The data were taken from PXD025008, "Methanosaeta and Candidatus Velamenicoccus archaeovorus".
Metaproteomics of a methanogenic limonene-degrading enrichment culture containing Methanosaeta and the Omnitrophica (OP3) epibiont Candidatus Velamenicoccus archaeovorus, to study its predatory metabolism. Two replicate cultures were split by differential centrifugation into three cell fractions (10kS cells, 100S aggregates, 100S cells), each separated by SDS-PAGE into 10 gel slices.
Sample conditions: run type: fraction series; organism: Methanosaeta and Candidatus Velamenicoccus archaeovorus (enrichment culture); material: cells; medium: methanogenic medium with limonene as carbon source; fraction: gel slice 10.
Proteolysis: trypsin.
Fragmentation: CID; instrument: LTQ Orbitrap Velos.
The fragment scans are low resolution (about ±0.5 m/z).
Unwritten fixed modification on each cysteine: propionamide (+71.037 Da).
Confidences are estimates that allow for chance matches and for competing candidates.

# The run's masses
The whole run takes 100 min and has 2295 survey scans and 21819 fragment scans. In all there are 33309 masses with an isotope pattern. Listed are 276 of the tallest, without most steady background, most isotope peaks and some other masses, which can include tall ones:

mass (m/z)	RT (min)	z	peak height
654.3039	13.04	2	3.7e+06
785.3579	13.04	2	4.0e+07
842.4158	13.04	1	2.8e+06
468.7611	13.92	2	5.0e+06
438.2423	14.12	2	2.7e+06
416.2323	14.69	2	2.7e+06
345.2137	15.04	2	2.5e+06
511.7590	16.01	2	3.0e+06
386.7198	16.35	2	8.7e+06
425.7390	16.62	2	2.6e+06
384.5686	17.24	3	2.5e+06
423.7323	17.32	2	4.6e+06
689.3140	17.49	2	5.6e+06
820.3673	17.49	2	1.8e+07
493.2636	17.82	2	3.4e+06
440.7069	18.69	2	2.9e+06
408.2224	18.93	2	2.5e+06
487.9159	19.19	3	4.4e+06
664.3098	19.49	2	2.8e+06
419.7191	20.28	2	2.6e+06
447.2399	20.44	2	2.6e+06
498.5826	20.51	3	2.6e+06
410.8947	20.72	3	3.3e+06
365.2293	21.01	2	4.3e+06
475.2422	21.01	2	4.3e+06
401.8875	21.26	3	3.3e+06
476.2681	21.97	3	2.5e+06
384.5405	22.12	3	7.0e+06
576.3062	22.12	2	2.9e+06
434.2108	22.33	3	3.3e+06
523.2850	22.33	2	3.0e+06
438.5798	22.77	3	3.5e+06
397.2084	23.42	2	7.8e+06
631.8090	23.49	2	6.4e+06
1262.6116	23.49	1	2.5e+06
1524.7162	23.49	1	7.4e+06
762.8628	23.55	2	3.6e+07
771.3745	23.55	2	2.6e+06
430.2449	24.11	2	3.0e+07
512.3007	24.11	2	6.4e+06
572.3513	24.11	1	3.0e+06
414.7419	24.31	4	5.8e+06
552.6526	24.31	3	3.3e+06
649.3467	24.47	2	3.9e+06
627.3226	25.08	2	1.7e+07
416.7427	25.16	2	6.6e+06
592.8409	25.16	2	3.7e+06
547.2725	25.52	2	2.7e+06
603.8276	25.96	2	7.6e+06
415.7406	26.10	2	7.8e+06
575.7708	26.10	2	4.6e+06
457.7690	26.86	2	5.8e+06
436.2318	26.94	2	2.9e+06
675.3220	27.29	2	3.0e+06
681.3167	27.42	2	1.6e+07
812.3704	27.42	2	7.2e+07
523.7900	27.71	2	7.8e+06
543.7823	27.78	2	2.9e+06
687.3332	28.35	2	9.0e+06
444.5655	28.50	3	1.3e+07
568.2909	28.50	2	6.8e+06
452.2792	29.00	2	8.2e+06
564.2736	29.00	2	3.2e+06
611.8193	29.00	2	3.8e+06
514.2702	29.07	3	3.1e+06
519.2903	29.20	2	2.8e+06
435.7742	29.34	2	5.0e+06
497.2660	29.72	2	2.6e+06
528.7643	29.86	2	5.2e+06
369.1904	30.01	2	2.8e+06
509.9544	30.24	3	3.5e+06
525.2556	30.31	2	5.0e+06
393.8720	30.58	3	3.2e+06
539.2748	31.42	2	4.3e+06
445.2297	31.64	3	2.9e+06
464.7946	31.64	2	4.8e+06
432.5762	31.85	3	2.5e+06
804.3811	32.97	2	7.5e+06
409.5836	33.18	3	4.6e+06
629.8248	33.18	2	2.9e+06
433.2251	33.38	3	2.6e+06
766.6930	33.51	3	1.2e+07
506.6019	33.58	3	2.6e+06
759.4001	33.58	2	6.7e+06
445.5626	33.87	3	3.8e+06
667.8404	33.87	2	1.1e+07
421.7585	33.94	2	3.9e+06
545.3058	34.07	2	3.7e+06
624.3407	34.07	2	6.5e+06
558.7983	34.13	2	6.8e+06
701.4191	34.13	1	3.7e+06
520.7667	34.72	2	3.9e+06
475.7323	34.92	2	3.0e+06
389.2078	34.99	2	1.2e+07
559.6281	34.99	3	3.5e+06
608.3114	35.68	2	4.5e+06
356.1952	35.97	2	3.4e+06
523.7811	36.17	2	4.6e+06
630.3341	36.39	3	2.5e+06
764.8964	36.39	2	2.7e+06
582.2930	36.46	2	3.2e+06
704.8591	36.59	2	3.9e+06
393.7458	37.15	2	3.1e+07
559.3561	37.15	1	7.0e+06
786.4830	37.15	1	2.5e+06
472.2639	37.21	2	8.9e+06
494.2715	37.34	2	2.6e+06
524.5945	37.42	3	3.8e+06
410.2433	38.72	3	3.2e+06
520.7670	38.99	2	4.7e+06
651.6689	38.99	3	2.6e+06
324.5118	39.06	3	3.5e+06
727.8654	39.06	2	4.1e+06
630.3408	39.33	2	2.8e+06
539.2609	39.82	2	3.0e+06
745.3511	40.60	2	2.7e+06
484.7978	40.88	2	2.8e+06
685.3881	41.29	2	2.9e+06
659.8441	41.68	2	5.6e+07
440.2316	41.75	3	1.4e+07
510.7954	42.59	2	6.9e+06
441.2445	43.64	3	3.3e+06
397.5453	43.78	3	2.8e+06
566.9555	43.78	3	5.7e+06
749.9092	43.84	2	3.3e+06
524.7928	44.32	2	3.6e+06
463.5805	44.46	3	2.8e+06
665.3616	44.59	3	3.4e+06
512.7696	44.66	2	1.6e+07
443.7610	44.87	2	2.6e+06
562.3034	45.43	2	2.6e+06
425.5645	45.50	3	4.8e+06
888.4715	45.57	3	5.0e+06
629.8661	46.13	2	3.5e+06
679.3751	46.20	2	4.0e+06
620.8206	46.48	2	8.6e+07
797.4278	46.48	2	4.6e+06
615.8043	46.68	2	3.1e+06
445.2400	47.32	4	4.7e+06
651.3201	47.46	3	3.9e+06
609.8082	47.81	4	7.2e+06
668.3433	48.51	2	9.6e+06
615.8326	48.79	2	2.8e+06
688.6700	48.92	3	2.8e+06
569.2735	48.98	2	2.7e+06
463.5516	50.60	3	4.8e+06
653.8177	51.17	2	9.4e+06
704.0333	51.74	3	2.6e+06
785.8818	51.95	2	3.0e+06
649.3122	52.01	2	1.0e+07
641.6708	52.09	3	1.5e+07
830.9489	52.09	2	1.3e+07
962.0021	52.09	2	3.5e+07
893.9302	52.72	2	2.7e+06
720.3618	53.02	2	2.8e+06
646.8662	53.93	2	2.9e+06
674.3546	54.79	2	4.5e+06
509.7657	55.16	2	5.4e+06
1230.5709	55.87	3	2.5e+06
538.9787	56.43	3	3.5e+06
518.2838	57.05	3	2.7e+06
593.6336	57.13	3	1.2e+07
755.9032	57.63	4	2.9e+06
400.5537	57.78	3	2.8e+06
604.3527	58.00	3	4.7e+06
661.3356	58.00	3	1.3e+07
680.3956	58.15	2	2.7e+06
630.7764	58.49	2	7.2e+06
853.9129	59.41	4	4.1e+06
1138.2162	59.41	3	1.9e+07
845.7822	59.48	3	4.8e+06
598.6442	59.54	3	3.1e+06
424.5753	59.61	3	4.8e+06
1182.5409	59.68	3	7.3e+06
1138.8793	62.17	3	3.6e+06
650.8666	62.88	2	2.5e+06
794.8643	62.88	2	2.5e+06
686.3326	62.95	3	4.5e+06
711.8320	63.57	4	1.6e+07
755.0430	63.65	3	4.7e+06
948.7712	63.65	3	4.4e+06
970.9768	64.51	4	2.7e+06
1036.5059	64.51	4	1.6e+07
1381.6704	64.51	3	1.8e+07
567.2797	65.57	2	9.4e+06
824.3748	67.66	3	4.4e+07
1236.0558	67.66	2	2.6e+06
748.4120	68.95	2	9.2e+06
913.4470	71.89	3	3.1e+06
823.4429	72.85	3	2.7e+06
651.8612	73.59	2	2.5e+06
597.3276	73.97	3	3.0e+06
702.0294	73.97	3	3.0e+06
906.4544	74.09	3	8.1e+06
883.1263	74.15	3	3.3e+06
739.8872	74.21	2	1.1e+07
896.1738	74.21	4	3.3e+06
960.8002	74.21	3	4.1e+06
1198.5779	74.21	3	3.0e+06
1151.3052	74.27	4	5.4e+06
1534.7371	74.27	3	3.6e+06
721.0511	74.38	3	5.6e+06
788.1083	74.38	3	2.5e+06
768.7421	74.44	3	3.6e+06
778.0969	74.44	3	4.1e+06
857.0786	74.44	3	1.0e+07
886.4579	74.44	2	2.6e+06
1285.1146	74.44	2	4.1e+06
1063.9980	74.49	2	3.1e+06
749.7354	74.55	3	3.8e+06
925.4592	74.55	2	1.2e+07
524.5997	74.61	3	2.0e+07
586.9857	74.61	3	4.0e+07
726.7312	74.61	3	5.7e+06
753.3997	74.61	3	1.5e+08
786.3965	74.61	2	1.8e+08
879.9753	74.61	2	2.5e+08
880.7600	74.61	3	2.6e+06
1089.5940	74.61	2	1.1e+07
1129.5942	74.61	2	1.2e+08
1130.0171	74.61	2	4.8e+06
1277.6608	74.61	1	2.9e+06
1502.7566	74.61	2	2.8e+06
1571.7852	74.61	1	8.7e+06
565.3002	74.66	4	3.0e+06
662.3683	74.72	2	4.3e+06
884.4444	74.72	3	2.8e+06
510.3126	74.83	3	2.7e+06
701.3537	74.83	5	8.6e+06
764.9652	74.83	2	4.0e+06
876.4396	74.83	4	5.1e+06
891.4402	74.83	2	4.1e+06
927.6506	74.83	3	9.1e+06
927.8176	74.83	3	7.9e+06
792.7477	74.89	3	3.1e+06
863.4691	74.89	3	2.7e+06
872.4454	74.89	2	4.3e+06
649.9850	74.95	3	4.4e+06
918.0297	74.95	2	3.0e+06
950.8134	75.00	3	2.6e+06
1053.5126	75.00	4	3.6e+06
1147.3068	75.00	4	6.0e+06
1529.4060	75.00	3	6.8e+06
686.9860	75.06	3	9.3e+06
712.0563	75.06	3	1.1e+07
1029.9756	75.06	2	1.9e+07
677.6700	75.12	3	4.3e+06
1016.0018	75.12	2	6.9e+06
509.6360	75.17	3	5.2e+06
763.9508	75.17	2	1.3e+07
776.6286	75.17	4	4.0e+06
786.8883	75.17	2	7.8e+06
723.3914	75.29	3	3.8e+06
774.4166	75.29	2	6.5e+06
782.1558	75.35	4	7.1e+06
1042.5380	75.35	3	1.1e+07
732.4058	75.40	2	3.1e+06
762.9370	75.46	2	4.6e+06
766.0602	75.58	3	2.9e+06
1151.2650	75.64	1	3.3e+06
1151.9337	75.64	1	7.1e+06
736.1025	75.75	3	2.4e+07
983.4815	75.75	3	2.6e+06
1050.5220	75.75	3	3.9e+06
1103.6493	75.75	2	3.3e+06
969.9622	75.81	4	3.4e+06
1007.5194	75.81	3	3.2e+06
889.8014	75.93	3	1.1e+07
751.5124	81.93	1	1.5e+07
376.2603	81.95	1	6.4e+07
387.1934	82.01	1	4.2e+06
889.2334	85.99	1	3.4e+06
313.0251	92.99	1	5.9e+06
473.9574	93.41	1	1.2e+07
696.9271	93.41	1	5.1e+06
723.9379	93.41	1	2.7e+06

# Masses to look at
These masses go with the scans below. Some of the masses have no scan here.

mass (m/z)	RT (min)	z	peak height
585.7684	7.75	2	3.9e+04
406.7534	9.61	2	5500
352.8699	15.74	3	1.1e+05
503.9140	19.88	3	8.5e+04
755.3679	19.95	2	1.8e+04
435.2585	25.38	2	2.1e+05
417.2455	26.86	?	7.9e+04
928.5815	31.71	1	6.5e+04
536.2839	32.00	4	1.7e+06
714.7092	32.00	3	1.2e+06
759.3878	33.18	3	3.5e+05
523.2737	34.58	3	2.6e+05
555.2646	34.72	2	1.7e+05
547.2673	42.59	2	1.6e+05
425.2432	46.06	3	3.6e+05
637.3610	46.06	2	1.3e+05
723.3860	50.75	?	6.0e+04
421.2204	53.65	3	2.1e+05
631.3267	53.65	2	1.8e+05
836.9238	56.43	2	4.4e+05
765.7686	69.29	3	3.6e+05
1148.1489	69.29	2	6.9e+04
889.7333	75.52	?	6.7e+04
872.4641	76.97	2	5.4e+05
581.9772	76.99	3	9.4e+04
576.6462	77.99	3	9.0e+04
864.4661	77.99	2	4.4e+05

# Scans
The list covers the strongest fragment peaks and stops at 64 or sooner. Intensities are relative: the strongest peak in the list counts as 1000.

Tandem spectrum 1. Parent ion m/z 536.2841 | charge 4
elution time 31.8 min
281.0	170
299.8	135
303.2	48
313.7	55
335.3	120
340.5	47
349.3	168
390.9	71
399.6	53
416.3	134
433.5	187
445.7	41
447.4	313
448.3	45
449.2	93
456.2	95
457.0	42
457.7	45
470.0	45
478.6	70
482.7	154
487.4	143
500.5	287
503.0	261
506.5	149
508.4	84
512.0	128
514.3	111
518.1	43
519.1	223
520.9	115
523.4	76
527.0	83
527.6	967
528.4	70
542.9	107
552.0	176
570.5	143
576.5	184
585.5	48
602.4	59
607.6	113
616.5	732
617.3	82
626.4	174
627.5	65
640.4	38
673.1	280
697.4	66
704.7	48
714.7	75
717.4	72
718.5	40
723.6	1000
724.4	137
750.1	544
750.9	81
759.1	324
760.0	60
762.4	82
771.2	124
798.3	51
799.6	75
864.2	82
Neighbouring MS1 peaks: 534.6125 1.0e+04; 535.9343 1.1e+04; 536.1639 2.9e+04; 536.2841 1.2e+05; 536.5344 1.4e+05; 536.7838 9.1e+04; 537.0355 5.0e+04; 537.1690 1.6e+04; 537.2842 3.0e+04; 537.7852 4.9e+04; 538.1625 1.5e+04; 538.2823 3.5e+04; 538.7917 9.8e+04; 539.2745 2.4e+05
Annotated peaks: 303.2 is y2 +QR, 416.3 is y3 +L, 602.4 is y5 +AD, 717.4 is y6 +D, 487.4 is y8²⁺ +QK, 552.0 is y9²⁺ +E, 616.5 is y10²⁺ +E, 673.1 is y11²⁺ +L, 449.2 is y11³⁺, 723.6 is y12²⁺ +T, 759.1 is y13²⁺ +A, 506.5 is y13³⁺, 626.4 is b5, 697.4 is b6 +A, 349.3 is b6²⁺, 798.3 is b7 +T, 456.2 is b8²⁺ +L, 520.9 is b9²⁺ +E, 771.2 is b13²⁺, 864.2 is b15²⁺ +AD, 750.1 is y13-H2O²⁺, 512.0 is b9-H2O²⁺, 514.3 is y4-NH3 or b13³⁺, 627.5 is b5 13C, 718.5 is y6 13C
ID: LREQVATLEEQKDADLQR (99%)

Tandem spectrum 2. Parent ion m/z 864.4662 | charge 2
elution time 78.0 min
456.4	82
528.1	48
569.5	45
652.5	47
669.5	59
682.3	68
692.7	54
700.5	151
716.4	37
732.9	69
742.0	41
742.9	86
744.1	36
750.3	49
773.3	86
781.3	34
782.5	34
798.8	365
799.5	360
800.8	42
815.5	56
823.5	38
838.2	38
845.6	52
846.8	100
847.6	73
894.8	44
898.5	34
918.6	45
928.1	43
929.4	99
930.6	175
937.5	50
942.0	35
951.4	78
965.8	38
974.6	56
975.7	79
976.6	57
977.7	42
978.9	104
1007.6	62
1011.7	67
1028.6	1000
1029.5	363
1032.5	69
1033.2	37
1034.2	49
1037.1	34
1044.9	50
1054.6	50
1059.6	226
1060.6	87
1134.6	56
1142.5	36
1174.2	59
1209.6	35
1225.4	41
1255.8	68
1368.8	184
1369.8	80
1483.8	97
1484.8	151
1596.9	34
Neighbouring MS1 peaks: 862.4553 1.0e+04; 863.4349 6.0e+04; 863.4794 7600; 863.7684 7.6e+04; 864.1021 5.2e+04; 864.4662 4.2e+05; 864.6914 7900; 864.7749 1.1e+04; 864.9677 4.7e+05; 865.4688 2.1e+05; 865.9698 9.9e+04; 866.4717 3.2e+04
Annotated peaks: 700.5 is y6, 799.5 is y7 +V, 930.6 is y8 +M, 1059.6 is y9 +E, 669.5 is b7, 929.4 is b9 +EM, 1028.6 is b10 +V, 1142.5 is b11 +N, 1255.8 is b12 +L, 1368.8 is b13 +L, 1483.8 is b14 +D, 1596.9 is b15 +I, 652.5 is b7-NH3, 1029.5 is b10 13C, 1060.6 is y9 13C, 1369.8 is b13 13C
ID: DAALNAIEMVNLLDII (99%)

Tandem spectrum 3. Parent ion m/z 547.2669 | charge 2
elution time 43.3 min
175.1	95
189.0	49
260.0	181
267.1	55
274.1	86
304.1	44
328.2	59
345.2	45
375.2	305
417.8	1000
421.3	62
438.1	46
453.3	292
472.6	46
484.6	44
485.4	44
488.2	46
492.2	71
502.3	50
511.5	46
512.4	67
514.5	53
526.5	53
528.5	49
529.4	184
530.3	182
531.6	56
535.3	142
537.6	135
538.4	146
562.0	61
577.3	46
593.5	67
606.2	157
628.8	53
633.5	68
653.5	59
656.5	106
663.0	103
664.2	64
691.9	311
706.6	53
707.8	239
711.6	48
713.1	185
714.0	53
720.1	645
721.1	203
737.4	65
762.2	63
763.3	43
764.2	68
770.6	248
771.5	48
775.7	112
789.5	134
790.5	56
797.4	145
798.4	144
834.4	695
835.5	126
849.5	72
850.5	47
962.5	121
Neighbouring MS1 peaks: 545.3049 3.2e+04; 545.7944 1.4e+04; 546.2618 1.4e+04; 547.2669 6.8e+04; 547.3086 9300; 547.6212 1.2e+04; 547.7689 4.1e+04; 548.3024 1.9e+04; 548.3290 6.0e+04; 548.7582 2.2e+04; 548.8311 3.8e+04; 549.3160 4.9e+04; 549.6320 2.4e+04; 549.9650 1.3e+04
Annotated peaks: 175.1 is y1 +R, 274.1 is y2 +V, 421.3 is y3 +F, 492.2 is y4 +A, 606.2 is y5 +N, 737.4 is y6 +M, 834.4 is y7 +P, 417.8 is y7²⁺, 453.3 is y8²⁺ +A, 962.5 is y9 +G, 189.0 is b2 +MG, 260.0 is b3 +A, 488.2 is b5 +PM, 538.4 is precursor-H2O²⁺, 835.5 is y7 13C
ID: MGAPMNAFVR (99%)

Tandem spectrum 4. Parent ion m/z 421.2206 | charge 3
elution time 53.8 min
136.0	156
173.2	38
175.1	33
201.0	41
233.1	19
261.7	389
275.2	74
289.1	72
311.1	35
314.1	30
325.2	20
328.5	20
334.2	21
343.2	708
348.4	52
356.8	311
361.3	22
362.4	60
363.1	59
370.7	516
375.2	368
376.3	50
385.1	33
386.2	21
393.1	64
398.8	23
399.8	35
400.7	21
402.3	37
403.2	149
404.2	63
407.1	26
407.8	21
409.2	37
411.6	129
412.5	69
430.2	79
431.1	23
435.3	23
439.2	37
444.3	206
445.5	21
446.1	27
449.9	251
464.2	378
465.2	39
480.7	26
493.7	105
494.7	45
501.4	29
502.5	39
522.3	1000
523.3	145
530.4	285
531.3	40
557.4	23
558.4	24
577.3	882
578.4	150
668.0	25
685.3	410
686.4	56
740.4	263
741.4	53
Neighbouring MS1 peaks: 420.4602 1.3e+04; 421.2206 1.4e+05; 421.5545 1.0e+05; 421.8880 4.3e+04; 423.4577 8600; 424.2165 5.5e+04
Annotated peaks: 375.2 is y3 +LDK, 522.3 is y4 +F, 261.7 is y4²⁺, 685.3 is y5 +Y, 343.2 is y5²⁺, 399.8 is y6²⁺ +L, 464.2 is b4, 577.3 is b5 +L, 740.4 is b6 +Y, 370.7 is b6²⁺, 444.3 is b7²⁺ +F, 136.0 is imm Y, 376.3 is y3 13C, 465.2 is b4 13C, 523.3 is y4 13C, 578.4 is b5 13C, 686.4 is y5 13C, 741.4 is b6 13C
ID: KDGYLYFLDK (99%)

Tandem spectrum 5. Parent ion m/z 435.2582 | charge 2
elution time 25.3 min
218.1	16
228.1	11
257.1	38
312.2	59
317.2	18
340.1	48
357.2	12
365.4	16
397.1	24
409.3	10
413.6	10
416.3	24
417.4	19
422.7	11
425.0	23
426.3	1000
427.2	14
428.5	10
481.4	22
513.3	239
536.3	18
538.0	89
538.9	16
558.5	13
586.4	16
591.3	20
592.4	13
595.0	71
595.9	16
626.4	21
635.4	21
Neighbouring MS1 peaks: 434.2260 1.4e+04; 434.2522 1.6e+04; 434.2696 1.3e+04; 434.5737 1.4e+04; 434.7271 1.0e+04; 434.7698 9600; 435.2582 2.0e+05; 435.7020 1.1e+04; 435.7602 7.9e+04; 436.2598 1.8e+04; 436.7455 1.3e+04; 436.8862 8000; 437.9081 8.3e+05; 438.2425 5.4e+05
Annotated peaks: 416.3 is y4, 513.3 is y5 +P, 257.1 is y5²⁺, 626.4 is y6 +I, 340.1 is b3-NH3, 635.4 is b6-NH3, 426.3 is precursor-H2O²⁺
ID: QDIPVVAK (99%)

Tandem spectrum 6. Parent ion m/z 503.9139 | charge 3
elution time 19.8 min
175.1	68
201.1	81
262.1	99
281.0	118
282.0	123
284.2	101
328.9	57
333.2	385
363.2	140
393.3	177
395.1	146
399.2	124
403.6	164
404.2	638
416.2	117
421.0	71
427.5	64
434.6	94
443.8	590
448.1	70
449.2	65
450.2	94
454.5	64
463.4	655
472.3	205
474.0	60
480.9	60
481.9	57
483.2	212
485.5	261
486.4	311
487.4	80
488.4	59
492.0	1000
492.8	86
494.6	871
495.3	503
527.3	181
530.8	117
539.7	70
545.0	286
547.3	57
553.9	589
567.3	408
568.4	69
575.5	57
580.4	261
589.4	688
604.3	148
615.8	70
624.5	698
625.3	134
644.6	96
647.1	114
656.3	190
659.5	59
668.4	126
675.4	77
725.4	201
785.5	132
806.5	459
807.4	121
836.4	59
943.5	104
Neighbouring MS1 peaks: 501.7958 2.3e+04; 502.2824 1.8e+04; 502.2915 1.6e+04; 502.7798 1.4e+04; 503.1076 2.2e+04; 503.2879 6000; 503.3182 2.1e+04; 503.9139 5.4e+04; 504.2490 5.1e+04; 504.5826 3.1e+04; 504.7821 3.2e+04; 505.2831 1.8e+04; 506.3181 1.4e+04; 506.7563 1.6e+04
Annotated peaks: 175.1 is y1 +R, 262.1 is y2 +S, 333.2 is y3 +A, 404.2 is y4 +A, 567.3 is y5 +Y, 284.2 is y5²⁺, 725.4 is y7 +TG, 363.2 is y7²⁺, 492.0 is y9²⁺ +EE, 399.2 is b3 +REI, 527.3 is b4 +Q, 656.3 is b5 +E, 328.9 is b5²⁺, 785.5 is b6 +E, 393.3 is b6²⁺, 443.8 is b7²⁺ +T, 943.5 is b8 +G, 472.3 is b8²⁺, 553.9 is b9²⁺ +Y, 589.4 is b10²⁺ +A, 836.4 is y8-H2O, 483.2 is y9-H2O²⁺, 547.3 is y10-H2O²⁺, 463.4 is b8-H2O²⁺, 545.0 is b9-H2O²⁺, 580.4 is b10-H2O²⁺, 659.5 is b12-H2O²⁺, 624.5 is y6 or b11²⁺, 668.4 is b12²⁺ or y12-H2O²⁺, 568.4 is y5 13C
ID: REIQEETGYAASR (99%)

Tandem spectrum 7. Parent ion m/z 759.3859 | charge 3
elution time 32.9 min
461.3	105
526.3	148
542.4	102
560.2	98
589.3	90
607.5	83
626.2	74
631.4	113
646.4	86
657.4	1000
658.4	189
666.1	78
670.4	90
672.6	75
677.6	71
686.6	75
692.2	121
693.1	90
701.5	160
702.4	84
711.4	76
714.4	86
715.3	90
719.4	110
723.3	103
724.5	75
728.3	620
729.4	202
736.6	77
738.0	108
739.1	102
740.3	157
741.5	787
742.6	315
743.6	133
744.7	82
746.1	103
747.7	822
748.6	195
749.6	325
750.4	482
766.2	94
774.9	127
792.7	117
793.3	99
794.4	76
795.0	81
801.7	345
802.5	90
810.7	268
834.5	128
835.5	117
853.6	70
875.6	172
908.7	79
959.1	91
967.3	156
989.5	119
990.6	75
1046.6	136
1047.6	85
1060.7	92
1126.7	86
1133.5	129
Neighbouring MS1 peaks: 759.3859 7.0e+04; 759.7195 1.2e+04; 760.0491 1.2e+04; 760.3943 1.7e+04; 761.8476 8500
Annotated peaks: -
ID: no confident match

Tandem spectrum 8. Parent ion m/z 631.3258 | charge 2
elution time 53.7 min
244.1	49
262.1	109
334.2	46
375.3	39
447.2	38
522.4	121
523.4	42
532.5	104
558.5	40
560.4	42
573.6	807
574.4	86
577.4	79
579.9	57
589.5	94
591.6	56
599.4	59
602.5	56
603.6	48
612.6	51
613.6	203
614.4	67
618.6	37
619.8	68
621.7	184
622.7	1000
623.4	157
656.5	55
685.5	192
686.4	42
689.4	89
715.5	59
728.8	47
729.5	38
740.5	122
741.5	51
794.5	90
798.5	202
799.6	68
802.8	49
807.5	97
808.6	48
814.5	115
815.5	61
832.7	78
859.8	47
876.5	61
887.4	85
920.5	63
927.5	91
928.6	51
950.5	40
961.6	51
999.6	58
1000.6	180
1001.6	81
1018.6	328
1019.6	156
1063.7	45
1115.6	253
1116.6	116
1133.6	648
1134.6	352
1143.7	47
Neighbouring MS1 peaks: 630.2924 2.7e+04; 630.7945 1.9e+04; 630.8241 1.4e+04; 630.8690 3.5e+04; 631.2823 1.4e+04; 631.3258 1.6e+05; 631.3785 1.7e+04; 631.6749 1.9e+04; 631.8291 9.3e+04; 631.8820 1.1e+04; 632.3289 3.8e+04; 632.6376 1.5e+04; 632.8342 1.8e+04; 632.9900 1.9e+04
The same neutral mass as scan 4, in a different charge state and at about the same time. Recurring here: scan 4's b5, b6, y3, y4 and y5.
Annotated peaks: 262.1 is y2 +DK, 375.3 is y3 +L, 522.4 is y4 +F, 685.5 is y5 +Y, 798.5 is y6 +L, 961.6 is y7 +Y, 1018.6 is y8 +G, 1133.6 is y9 +D, 577.4 is b5, 740.5 is b6 +Y, 887.4 is b7 +F, 1000.6 is b8 +L, 1115.6 is b9 +D, 447.2 is b4-NH3, 560.4 is b5-NH3, 622.7 is precursor-H2O²⁺, 523.4 is y4 13C, 686.4 is y5 13C, 741.5 is b6 13C, 799.6 is y6 13C, 1019.6 is y8 13C, 1134.6 is y9 13C
ID: KDGYLYFLDK (99%)

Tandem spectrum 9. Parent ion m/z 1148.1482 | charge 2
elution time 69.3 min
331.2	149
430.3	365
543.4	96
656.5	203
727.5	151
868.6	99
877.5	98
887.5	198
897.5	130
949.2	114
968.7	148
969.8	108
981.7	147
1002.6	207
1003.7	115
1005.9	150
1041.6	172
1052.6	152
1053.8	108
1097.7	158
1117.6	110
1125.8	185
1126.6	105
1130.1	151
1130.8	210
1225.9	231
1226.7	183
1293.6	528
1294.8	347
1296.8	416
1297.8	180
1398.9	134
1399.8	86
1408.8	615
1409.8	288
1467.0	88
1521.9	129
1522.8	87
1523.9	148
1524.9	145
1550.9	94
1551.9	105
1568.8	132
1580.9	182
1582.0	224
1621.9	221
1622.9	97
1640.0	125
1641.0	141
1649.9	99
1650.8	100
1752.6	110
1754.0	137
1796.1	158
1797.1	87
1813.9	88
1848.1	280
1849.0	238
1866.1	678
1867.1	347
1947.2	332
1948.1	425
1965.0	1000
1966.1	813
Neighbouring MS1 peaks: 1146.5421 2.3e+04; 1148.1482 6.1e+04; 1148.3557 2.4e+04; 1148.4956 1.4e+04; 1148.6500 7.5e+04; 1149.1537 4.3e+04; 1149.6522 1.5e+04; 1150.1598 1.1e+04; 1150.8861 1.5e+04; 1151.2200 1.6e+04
Annotated peaks: 331.2 is y3 +PSK, 430.3 is y4 +V, 543.4 is y5 +I, 656.5 is y6 +L, 727.5 is y7 +A, 897.5 is y9 +GL, 968.7 is y10 +A, 1097.7 is y11 +E, 1225.9 is y12 +Q, 1296.8 is y13 +A, 1467.0 is y15 +GL, 1523.9 is y16 +G, 1580.9 is y17 +G, 1796.1 is y20 +GGT, 949.2 is y21²⁺ +T, 1005.9 is y22²⁺ +L, 1398.9 is b16, 1568.8 is b18 +GL, 1640.0 is b19 +A, 1866.1 is b21 +LI, 1965.0 is b22 +V, 868.6 is b11-H2O, 1052.6 is b13-H2O, 1550.9 is b18-H2O, 1551.9 is b18-NH3, 1621.9 is b19-H2O, 1848.1 is b21-H2O, 1947.2 is b22-H2O, 969.8 is y10 13C, 1053.8 is b13-H2O 13C, 1226.7 is y12 13C, 1297.8 is y13 13C, 1399.8 is b16 13C, 1524.9 is y16 13C, 1582.0 is y17 13C, 1622.9 is b19-H2O 13C, 1641.0 is b19 13C, 1797.1 is y20 13C, 1867.1 is b21 13C, 1948.1 is b22-H2O 13C, 1966.1 is b22 13C
ID: TIALTGGTGGGLAQEAGLALIVPSK (99%)

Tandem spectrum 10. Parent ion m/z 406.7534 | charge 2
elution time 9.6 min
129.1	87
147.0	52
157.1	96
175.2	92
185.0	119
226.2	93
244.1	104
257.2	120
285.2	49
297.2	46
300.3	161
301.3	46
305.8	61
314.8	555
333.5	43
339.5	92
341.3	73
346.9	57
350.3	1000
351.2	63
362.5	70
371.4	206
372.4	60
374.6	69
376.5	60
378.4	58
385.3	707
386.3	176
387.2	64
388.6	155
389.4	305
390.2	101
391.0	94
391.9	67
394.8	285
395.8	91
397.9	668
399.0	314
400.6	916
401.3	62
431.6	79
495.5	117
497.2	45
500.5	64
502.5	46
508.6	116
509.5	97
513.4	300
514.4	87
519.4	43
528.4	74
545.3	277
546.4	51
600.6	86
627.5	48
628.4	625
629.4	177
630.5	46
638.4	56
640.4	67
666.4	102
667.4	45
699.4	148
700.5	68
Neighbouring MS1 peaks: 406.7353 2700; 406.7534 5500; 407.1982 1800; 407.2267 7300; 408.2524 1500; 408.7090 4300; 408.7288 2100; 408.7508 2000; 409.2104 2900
Annotated peaks: 175.2 is y1 +R, 385.3 is y3 +PI, 513.4 is y4 +K, 257.2 is y4²⁺, 628.4 is y5 +D, 314.8 is y5²⁺, 699.4 is y6 +A, 350.3 is y6²⁺, 185.0 is b2 +IA, 300.3 is b3 +D, 638.4 is b6 +KPI, 157.1 is y1-H2O or a2, 397.9 is precursor-H2O²⁺, 386.3 is y3 13C, 514.4 is y4 13C, 629.4 is y5 13C, 700.5 is y6 13C
ID: IADKPIR (75%); or something else (25%)

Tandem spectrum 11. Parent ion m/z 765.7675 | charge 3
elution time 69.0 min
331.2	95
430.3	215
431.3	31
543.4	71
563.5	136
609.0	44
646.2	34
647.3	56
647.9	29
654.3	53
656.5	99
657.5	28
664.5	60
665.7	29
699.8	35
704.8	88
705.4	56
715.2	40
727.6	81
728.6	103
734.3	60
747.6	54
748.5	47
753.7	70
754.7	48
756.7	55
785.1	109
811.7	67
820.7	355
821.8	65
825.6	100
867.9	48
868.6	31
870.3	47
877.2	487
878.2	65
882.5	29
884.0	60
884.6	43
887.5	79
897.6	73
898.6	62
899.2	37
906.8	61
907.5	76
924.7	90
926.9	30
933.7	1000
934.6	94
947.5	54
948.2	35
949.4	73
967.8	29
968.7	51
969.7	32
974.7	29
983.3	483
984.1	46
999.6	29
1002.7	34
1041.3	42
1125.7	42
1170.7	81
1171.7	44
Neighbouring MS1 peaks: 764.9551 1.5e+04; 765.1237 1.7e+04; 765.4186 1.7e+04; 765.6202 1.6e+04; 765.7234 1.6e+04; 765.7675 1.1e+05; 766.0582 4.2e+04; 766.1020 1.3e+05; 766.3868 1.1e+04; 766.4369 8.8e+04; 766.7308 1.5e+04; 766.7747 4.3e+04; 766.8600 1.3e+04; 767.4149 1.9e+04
The same neutral mass as scan 9, in a different charge state and at about the same time. The peaks in common include that scan's y3, y4, y5, y6, y7, y9 and y10.
Annotated peaks: 331.2 is y3 +PSK, 430.3 is y4 +V, 543.4 is y5 +I, 656.5 is y6 +L, 727.6 is y7 +A, 897.6 is y9 +GL, 968.7 is y10 +A, 1041.3 is y23²⁺, 999.6 is b12, 664.5 is b15²⁺ +AQE, 728.6 is b17²⁺ +AG, 785.1 is b18²⁺ +L, 820.7 is b19²⁺ +A, 877.2 is b20²⁺ +L, 933.7 is b21²⁺ +I, 983.3 is b22²⁺ +V, 924.7 is b21-H2O²⁺, 1170.7 is a14, 431.3 is y4 13C, 657.5 is y6 13C, 969.7 is y10 13C
ID: TIALTGGTGGGLAQEAGLALIVPSK (99%)

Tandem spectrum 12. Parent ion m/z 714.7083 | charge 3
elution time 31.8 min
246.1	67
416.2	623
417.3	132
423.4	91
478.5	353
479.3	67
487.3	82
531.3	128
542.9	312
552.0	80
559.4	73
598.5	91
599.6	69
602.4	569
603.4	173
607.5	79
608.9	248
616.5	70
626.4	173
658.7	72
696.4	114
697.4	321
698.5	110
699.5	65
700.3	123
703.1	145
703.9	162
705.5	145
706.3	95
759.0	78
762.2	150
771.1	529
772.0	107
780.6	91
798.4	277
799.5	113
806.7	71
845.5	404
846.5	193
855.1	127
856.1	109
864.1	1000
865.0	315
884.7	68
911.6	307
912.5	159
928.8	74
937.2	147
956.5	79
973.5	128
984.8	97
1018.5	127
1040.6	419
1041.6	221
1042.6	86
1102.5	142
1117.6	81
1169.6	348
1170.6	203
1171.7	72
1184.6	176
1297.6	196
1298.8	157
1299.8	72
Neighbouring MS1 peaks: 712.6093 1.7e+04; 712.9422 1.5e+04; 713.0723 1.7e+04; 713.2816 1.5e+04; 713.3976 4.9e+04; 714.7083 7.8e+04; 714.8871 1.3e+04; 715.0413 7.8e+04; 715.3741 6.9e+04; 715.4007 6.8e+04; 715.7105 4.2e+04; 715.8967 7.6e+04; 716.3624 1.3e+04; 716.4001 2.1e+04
The same neutral mass as scan 1, at another charge and at about the same time. Recurring here: that scan's b13²⁺, b15²⁺, y3, y5, y8²⁺, y9²⁺, y10²⁺ and y13²⁺.
Annotated peaks: 416.2 is y3 +LQR, 531.3 is y4 +D, 602.4 is y5 +A, 845.5 is y7 +KD, 423.4 is y7²⁺, 973.5 is y8 +Q, 487.3 is y8²⁺, 1102.5 is y9 +E, 552.0 is y9²⁺, 616.5 is y10²⁺ +E, 759.0 is y13²⁺ +ATL, 937.2 is y16²⁺ +EQV, 626.4 is b5, 697.4 is b6 +A, 798.4 is b7 +T, 911.6 is b8 +L, 1040.6 is b9 +E, 1169.6 is b10 +E, 1297.6 is b11 +Q, 771.1 is b13²⁺ +KD, 806.7 is b14²⁺ +A, 864.1 is b15²⁺ +D, 984.8 is b17²⁺ +LQ, 700.3 is y6-NH3, 956.5 is y8-NH3, 542.9 is y9-H2O²⁺, 607.5 is y10-H2O²⁺, 855.1 is b15-H2O²⁺, 417.3 is y3 13C, 603.4 is y5 13C, 698.5 is b6 13C, 799.5 is b7 13C, 846.5 is y7 13C, 912.5 is b8 13C, 1041.6 is b9 13C, 1170.6 is b10 13C, 1298.8 is b11 13C
ID: LREQVATLEEQKDADLQR (99%)

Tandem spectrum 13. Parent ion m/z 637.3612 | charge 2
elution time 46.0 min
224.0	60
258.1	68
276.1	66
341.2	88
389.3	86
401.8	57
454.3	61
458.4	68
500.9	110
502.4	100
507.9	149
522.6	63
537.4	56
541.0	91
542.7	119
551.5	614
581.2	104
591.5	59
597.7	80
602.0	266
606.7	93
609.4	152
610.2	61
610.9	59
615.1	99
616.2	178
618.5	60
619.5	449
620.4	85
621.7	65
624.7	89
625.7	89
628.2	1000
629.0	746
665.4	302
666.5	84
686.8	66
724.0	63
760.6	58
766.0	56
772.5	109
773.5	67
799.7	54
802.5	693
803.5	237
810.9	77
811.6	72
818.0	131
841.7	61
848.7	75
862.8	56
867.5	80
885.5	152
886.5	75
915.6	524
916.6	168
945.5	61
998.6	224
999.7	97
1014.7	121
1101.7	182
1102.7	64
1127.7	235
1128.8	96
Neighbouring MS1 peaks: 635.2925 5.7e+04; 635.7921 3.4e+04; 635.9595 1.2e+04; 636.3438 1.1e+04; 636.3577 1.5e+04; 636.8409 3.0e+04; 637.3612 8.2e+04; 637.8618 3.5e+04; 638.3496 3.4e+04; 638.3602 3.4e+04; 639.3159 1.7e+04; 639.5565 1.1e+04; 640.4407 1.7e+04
Annotated peaks: 276.1 is y2 +EK, 389.3 is y3 +I, 502.4 is y4 +L, 665.4 is y5 +Y, 802.5 is y6 +H, 401.8 is y6²⁺, 915.6 is y7 +L, 458.4 is y7²⁺, 1014.7 is y8 +V, 507.9 is y8²⁺, 1101.7 is y9 +S, 551.5 is y9²⁺, 602.0 is y10²⁺ +T, 609.4 is b6, 772.5 is b7 +Y, 885.5 is b8 +L, 998.6 is b9 +I, 1127.7 is b10 +E, 258.1 is y2-H2O, 341.2 is b4-H2O, 454.3 is b5-H2O, 867.5 is b8-H2O, 628.2 is precursor-H2O²⁺, 610.2 is b6 13C, 666.5 is y5 13C, 773.5 is b7 13C, 803.5 is y6 13C, 886.5 is b8 13C, 916.6 is y7 13C, 999.7 is b9 13C, 1102.7 is y9 13C, 1128.8 is b10 13C
ID: ATSVLHYLIEK (99%)

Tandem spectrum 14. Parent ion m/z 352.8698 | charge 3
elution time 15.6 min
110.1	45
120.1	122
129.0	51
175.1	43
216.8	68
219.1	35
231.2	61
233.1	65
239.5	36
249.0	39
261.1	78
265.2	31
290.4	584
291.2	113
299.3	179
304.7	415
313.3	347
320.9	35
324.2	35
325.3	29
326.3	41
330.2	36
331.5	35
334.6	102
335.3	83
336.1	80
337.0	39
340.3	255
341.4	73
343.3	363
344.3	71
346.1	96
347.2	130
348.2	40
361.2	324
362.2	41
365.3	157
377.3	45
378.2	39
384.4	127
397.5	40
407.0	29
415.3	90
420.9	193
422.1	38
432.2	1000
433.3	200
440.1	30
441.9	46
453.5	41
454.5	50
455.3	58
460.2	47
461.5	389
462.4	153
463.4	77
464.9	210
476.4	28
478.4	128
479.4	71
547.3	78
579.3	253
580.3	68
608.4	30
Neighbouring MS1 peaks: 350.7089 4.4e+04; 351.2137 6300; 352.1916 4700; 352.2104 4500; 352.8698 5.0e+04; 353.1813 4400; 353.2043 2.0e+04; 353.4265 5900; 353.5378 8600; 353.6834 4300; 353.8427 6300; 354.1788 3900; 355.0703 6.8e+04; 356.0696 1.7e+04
Annotated peaks: 175.1 is y1 +R, 361.2 is y3 +GE, 432.2 is y4 +A, 579.3 is y5 +F, 290.4 is y5²⁺, 415.3 is y7²⁺ +HI, 464.9 is y8²⁺ +V, 365.3 is b3 +KVH, 478.4 is b4 +I, 313.3 is b5²⁺ +F, 110.1 is imm H, 120.1 is imm F, 362.2 is y3 13C, 433.3 is y4 13C, 580.3 is y5 13C
ID: KVHIFAGER (99%)

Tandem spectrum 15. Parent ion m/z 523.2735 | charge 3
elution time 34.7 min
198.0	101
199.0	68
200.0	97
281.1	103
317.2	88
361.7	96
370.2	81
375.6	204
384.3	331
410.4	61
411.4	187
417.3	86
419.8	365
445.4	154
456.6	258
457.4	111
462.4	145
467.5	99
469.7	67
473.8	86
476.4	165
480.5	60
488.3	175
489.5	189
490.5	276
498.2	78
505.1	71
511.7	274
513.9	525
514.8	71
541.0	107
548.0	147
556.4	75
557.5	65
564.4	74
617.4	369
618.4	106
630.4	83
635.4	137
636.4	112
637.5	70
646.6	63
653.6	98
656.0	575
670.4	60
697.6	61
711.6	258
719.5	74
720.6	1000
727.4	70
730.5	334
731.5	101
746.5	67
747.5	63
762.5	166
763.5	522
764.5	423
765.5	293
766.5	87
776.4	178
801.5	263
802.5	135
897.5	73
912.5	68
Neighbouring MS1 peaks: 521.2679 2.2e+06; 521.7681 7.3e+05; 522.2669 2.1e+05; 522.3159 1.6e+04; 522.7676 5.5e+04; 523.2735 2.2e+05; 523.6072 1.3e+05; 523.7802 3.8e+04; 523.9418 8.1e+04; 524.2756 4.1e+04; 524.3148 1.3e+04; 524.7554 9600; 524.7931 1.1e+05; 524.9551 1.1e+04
Annotated peaks: 417.3 is y3 +IER, 488.3 is y4 +A, 617.4 is y5 +E, 730.5 is y6 +I, 801.5 is y7 +A, 469.7 is y8²⁺ +H, 498.2 is y9²⁺ +G, 548.0 is y10²⁺ +V, 656.0 is y12²⁺ +SE, 720.6 is y13²⁺ +E, 630.4 is b6, 384.3 is b7²⁺ +H, 419.8 is b8²⁺ +A, 476.4 is b9²⁺ +I, 541.0 is b10²⁺ +E, 697.6 is b13²⁺ +AIE, 556.4 is b5-NH3, 467.5 is b9-H2O²⁺, 317.2 is a3, 618.4 is y5 13C, 731.5 is y6 13C, 802.5 is y7 13C
ID: KESEVGHAIEAIER (99%)

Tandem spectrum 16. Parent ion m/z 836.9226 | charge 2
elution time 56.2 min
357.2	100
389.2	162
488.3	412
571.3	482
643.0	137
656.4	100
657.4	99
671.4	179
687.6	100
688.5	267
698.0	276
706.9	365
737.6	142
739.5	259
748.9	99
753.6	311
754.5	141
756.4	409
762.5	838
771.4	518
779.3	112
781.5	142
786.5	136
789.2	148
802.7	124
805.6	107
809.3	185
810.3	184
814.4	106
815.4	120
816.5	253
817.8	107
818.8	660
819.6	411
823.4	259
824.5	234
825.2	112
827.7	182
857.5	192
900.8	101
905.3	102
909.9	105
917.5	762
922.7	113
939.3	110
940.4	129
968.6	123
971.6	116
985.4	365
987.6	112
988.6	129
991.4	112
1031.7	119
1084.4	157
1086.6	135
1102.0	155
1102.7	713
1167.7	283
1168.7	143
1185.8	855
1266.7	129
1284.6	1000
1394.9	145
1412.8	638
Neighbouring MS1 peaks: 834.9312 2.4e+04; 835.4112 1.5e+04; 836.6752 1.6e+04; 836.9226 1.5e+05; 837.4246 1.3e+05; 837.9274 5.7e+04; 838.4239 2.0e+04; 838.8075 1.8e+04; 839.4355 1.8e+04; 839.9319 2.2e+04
Annotated peaks: 389.2 is y4, 488.3 is y5 +V, 688.5 is y7 +TV, 816.5 is y8 +Q, 917.5 is y9 +T, 988.6 is y10 +A, 1102.7 is y11 +N, 571.3 is b5, 756.4 is b7 +NA, 857.5 is b8 +T, 985.4 is b9 +Q, 1086.6 is b10 +T, 1185.8 is b11 +V, 1284.6 is b12 +V, 1412.8 is b14 +GA, 971.6 is y10-NH3, 739.5 is b7-NH3, 1266.7 is b12-H2O
ID: EIDNVNATQTVVGAEL (99%)

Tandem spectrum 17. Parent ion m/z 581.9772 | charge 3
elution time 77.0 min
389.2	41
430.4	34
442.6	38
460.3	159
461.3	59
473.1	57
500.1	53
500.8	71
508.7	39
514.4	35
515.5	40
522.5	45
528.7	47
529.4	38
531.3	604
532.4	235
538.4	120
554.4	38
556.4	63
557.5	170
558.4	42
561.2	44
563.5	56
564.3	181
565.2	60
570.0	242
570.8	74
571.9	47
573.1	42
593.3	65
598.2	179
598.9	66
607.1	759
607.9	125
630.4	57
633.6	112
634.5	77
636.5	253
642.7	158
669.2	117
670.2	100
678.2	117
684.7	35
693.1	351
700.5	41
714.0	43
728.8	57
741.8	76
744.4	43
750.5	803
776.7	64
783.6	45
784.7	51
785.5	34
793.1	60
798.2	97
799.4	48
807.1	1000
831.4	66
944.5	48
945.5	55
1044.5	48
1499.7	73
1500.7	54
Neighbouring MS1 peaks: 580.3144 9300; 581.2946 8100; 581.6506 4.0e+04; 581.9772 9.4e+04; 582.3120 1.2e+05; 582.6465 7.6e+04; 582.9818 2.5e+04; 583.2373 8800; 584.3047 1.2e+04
Relative to scan 2, this peptide measures about 15.99 Da heavier. The peaks in common include that scan's b7 and y6. Shifted by that mass: scan 2's b9 to 945.5, b10 to 1044.5, b14 to 1499.7.
Annotated peaks: 700.5 is y6, 669.2 is b7, 798.2 is b8 +E, 945.5 is b9 +M[Oxidation], 1044.5 is b10 +V, 636.5 is b12²⁺ +NL, 693.1 is b13²⁺ +L, 1499.7 is b14 +D, 750.5 is b14²⁺, 807.1 is b15²⁺ +I, 1500.7 is b14 13C
ID: DAALNAIEM[Oxidation]VNLLDII (90%)

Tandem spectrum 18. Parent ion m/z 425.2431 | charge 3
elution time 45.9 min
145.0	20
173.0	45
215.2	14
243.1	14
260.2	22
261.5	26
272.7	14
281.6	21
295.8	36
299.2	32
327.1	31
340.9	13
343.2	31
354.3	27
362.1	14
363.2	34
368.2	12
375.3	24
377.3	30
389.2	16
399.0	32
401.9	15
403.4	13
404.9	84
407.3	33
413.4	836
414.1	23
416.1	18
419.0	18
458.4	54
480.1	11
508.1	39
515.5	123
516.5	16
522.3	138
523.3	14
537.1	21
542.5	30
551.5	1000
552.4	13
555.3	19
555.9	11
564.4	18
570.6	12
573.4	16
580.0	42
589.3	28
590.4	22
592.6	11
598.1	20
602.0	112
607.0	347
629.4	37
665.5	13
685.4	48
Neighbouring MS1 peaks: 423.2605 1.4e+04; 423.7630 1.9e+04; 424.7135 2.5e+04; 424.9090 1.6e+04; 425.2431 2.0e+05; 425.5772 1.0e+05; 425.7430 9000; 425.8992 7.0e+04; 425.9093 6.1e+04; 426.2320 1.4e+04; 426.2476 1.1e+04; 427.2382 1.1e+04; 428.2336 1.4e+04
The same neutral mass as scan 13, at another charge and at about the same time. The peaks in common include that scan's y7²⁺, y9²⁺ and y10²⁺.
Annotated peaks: 458.4 is y7²⁺, 551.5 is y9²⁺ +SV, 602.0 is y10²⁺ +T, 173.0 is b2 +AT, 260.2 is b3 +S
ID: ATSVLHYLIEK (99%)

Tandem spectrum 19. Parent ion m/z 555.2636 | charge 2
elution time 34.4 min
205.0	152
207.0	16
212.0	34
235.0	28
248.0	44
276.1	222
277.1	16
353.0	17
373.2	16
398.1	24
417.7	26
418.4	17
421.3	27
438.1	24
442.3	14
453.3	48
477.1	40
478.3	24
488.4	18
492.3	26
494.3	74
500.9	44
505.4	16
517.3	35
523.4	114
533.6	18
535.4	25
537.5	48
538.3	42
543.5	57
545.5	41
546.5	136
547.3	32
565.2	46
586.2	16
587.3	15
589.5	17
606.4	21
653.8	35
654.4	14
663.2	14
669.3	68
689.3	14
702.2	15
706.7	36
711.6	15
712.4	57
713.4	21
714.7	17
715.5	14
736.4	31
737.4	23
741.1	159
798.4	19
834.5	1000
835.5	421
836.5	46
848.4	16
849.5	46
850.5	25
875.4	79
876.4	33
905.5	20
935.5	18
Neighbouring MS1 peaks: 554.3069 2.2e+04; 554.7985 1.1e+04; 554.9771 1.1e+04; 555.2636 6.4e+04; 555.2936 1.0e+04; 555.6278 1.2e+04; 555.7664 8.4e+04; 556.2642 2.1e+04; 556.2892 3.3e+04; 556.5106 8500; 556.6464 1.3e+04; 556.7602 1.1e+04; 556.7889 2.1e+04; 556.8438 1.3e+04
Compared with scan 3, the neutral mass is about 15.99 Da heavier. Shared peaks include that scan's y3, y4, y5, y7 and y8²⁺. Shifted by that mass: scan 3's b2 to 205.0, b3 to 276.1.
Annotated peaks: 421.3 is y3 +FVR, 492.3 is y4 +A, 606.4 is y5 +N, 834.5 is y7 +PM, 453.3 is y8²⁺ +A, 205.0 is b2 +M[Oxidation]G, 276.1 is b3 +A, 248.0 is a3, 546.5 is precursor-H2O²⁺, 835.5 is y7 13C
ID: M[Oxidation]GAPMNAFVR (99%)

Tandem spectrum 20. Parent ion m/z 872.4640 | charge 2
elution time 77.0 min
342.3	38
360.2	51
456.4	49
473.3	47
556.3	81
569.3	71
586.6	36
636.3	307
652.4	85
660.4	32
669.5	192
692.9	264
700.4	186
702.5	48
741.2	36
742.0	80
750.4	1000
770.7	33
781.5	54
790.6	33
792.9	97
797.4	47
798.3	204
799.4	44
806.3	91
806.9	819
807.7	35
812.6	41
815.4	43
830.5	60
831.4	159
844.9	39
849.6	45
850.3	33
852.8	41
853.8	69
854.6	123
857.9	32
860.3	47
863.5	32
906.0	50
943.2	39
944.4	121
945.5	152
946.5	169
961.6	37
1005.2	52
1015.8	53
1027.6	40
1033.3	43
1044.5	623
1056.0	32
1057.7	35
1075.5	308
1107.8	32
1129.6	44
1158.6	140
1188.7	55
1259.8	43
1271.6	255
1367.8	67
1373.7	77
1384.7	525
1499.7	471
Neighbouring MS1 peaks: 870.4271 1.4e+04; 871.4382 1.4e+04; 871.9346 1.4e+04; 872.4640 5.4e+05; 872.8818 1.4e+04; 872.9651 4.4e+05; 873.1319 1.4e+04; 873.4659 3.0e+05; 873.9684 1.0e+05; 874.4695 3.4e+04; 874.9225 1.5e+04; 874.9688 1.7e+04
The same neutral mass as scan 17, in a different charge state and at about the same time. Shared peaks include that scan's b7, b8, b9, b10, b14 and y6.
Annotated peaks: 360.2 is y3 +DII, 473.3 is y4 +L, 700.4 is y6 +NL, 946.5 is y8 +M[Oxidation]V, 1075.5 is y9 +E, 1188.7 is y10 +I, 1259.8 is y11 +A, 1373.7 is y12 +N, 556.3 is b6, 669.5 is b7 +I, 798.3 is b8 +E, 945.5 is b9 +M[Oxidation], 1044.5 is b10 +V, 1158.6 is b11 +N, 1271.6 is b12 +L, 1384.7 is b13 +L, 1499.7 is b14 +D, 569.3 is y5-NH3, 652.4 is b7-NH3, 1367.8 is b13-NH3, 863.5 is precursor-H2O²⁺
ID: DAALNAIEM[Oxidation]VNLLDII (99%)

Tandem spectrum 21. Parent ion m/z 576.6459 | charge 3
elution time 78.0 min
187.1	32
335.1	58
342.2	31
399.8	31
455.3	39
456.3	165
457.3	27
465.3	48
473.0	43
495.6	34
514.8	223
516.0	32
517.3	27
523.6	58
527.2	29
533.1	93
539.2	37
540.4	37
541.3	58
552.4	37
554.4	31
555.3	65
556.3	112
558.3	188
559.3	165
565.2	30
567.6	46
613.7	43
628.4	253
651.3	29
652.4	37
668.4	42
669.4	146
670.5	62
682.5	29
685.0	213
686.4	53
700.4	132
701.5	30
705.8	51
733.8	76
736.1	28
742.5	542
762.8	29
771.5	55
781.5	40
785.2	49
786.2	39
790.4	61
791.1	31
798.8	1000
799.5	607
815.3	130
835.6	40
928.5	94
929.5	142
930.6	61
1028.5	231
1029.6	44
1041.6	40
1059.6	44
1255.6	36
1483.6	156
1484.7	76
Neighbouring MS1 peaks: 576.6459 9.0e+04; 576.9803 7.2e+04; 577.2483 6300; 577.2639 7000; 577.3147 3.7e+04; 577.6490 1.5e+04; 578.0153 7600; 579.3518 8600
The same neutral mass as scan 2, at another charge and at about the same time. The peaks in common include scan 2's b7, b9, b10, b12, b14, y6, y7 and y9.
Annotated peaks: 700.4 is y6, 799.5 is y7 +V, 1059.6 is y9 +EM, 187.1 is b2 +DA, 556.3 is b6, 669.4 is b7 +I, 399.8 is b8²⁺ +E, 929.5 is b9 +M, 465.3 is b9²⁺, 1028.5 is b10 +V, 514.8 is b10²⁺, 1255.6 is b12 +NL, 628.4 is b12²⁺, 685.0 is b13²⁺ +L, 1483.6 is b14 +D, 742.5 is b14²⁺, 798.8 is b15²⁺ +I, 342.2 is y3-H2O, 455.3 is y4-H2O, 682.5 is y6-H2O, 781.5 is y7-H2O, 1041.6 is y9-H2O, 651.3 is b7-H2O, 652.4 is b7-NH3, 456.3 is b9-H2O²⁺ or y4-NH3, 670.5 is b7 13C, 701.5 is y6 13C, 1029.6 is b10 13C, 1484.7 is b14 13C
ID: DAALNAIEMVNLLDII (99%)

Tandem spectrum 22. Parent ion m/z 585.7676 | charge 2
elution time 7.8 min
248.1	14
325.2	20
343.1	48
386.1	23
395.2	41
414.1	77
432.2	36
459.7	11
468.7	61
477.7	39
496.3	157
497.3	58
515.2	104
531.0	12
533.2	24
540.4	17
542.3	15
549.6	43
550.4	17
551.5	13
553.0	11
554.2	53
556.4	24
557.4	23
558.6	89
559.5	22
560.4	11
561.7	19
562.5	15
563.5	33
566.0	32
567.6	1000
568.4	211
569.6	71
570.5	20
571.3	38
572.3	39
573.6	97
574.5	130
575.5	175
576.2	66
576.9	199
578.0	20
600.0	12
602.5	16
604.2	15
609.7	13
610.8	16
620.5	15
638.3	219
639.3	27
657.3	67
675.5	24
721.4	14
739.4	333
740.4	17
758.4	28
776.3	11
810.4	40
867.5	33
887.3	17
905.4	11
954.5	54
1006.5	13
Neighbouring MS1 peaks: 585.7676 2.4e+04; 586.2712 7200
Annotated peaks: 395.2 is y3 +M[Oxidation]TK, 496.3 is y4 +T, 638.3 is y6 +AA, 739.4 is y7 +T, 810.4 is y8 +A, 867.5 is y9 +G, 954.5 is y10 +S, 477.7 is y10²⁺, 432.2 is b5, 533.2 is b6 +T, 675.5 is b8 +AA, 343.1 is b4-H2O, 414.1 is b5-H2O, 515.2 is b6-H2O, 657.3 is b8-H2O, 758.4 is b9-H2O, 576.9 is precursor-H2O²⁺, 497.3 is y4 13C, 639.3 is y6 13C, 740.4 is y7 13C
ID: ESSGATAATM[Oxidation]TK (99%)

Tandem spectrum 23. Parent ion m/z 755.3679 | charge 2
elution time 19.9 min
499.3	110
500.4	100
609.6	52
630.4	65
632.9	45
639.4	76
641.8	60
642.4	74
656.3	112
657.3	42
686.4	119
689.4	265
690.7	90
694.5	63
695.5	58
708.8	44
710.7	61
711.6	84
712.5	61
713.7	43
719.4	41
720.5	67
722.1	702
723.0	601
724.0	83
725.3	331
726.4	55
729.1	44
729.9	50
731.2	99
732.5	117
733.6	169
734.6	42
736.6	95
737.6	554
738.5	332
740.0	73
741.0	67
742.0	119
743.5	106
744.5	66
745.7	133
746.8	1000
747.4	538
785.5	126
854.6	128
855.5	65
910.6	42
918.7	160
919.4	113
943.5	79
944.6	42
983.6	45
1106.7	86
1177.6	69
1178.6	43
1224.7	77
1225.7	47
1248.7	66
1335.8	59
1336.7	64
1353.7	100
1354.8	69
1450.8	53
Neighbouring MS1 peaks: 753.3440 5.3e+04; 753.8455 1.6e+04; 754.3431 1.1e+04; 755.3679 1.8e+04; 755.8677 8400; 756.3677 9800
Same neutral mass as scan 6, in a different charge state and at about the same time. Recurring here: scan 6's b5, b6, b8 and y7.
Annotated peaks: 725.3 is y7, 854.6 is y8 +E, 983.6 is y9 +E, 1224.7 is y11 +IQ, 1353.7 is y12 +E, 656.3 is b5, 785.5 is b6 +E, 943.5 is b8 +TG, 1106.7 is b9 +Y, 1177.6 is b10 +A, 1248.7 is b11 +A, 1336.7 is y12-NH3, 639.4 is b5-NH3, 499.3 is a4, 746.8 is precursor-H2O²⁺, 657.3 is b5 13C, 726.4 is y7 13C, 855.5 is y8 13C, 944.6 is b8 13C, 1178.6 is b10 13C, 1225.7 is y11 13C, 1354.8 is y12 13C
ID: REIQEETGYAASR (99%)

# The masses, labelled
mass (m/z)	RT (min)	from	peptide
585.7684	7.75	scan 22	ESSGATAATM[Oxidation]TK
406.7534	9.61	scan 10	IADKPIR (uncertain)
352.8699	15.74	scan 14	KVHIFAGER
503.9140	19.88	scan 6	REIQEETGYAASR
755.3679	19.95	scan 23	REIQEETGYAASR
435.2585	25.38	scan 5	QDIPVVAK
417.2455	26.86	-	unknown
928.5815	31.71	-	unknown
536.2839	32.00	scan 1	LREQVATLEEQKDADLQR
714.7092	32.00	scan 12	LREQVATLEEQKDADLQR
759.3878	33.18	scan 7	unknown
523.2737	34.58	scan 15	KESEVGHAIEAIER
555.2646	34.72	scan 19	M[Oxidation]GAPMNAFVR
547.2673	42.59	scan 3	MGAPMNAFVR
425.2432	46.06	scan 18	ATSVLHYLIEK
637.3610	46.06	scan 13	ATSVLHYLIEK
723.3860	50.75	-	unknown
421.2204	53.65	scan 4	KDGYLYFLDK
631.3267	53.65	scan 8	KDGYLYFLDK
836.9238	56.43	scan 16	EIDNVNATQTVVGAEL
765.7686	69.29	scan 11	TIALTGGTGGGLAQEAGLALIVPSK
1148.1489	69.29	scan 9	TIALTGGTGGGLAQEAGLALIVPSK
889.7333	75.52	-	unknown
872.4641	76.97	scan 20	DAALNAIEM[Oxidation]VNLLDII
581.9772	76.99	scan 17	DAALNAIEM[Oxidation]VNLLDII
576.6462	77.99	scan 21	DAALNAIEMVNLLDII
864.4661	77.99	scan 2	DAALNAIEMVNLLDII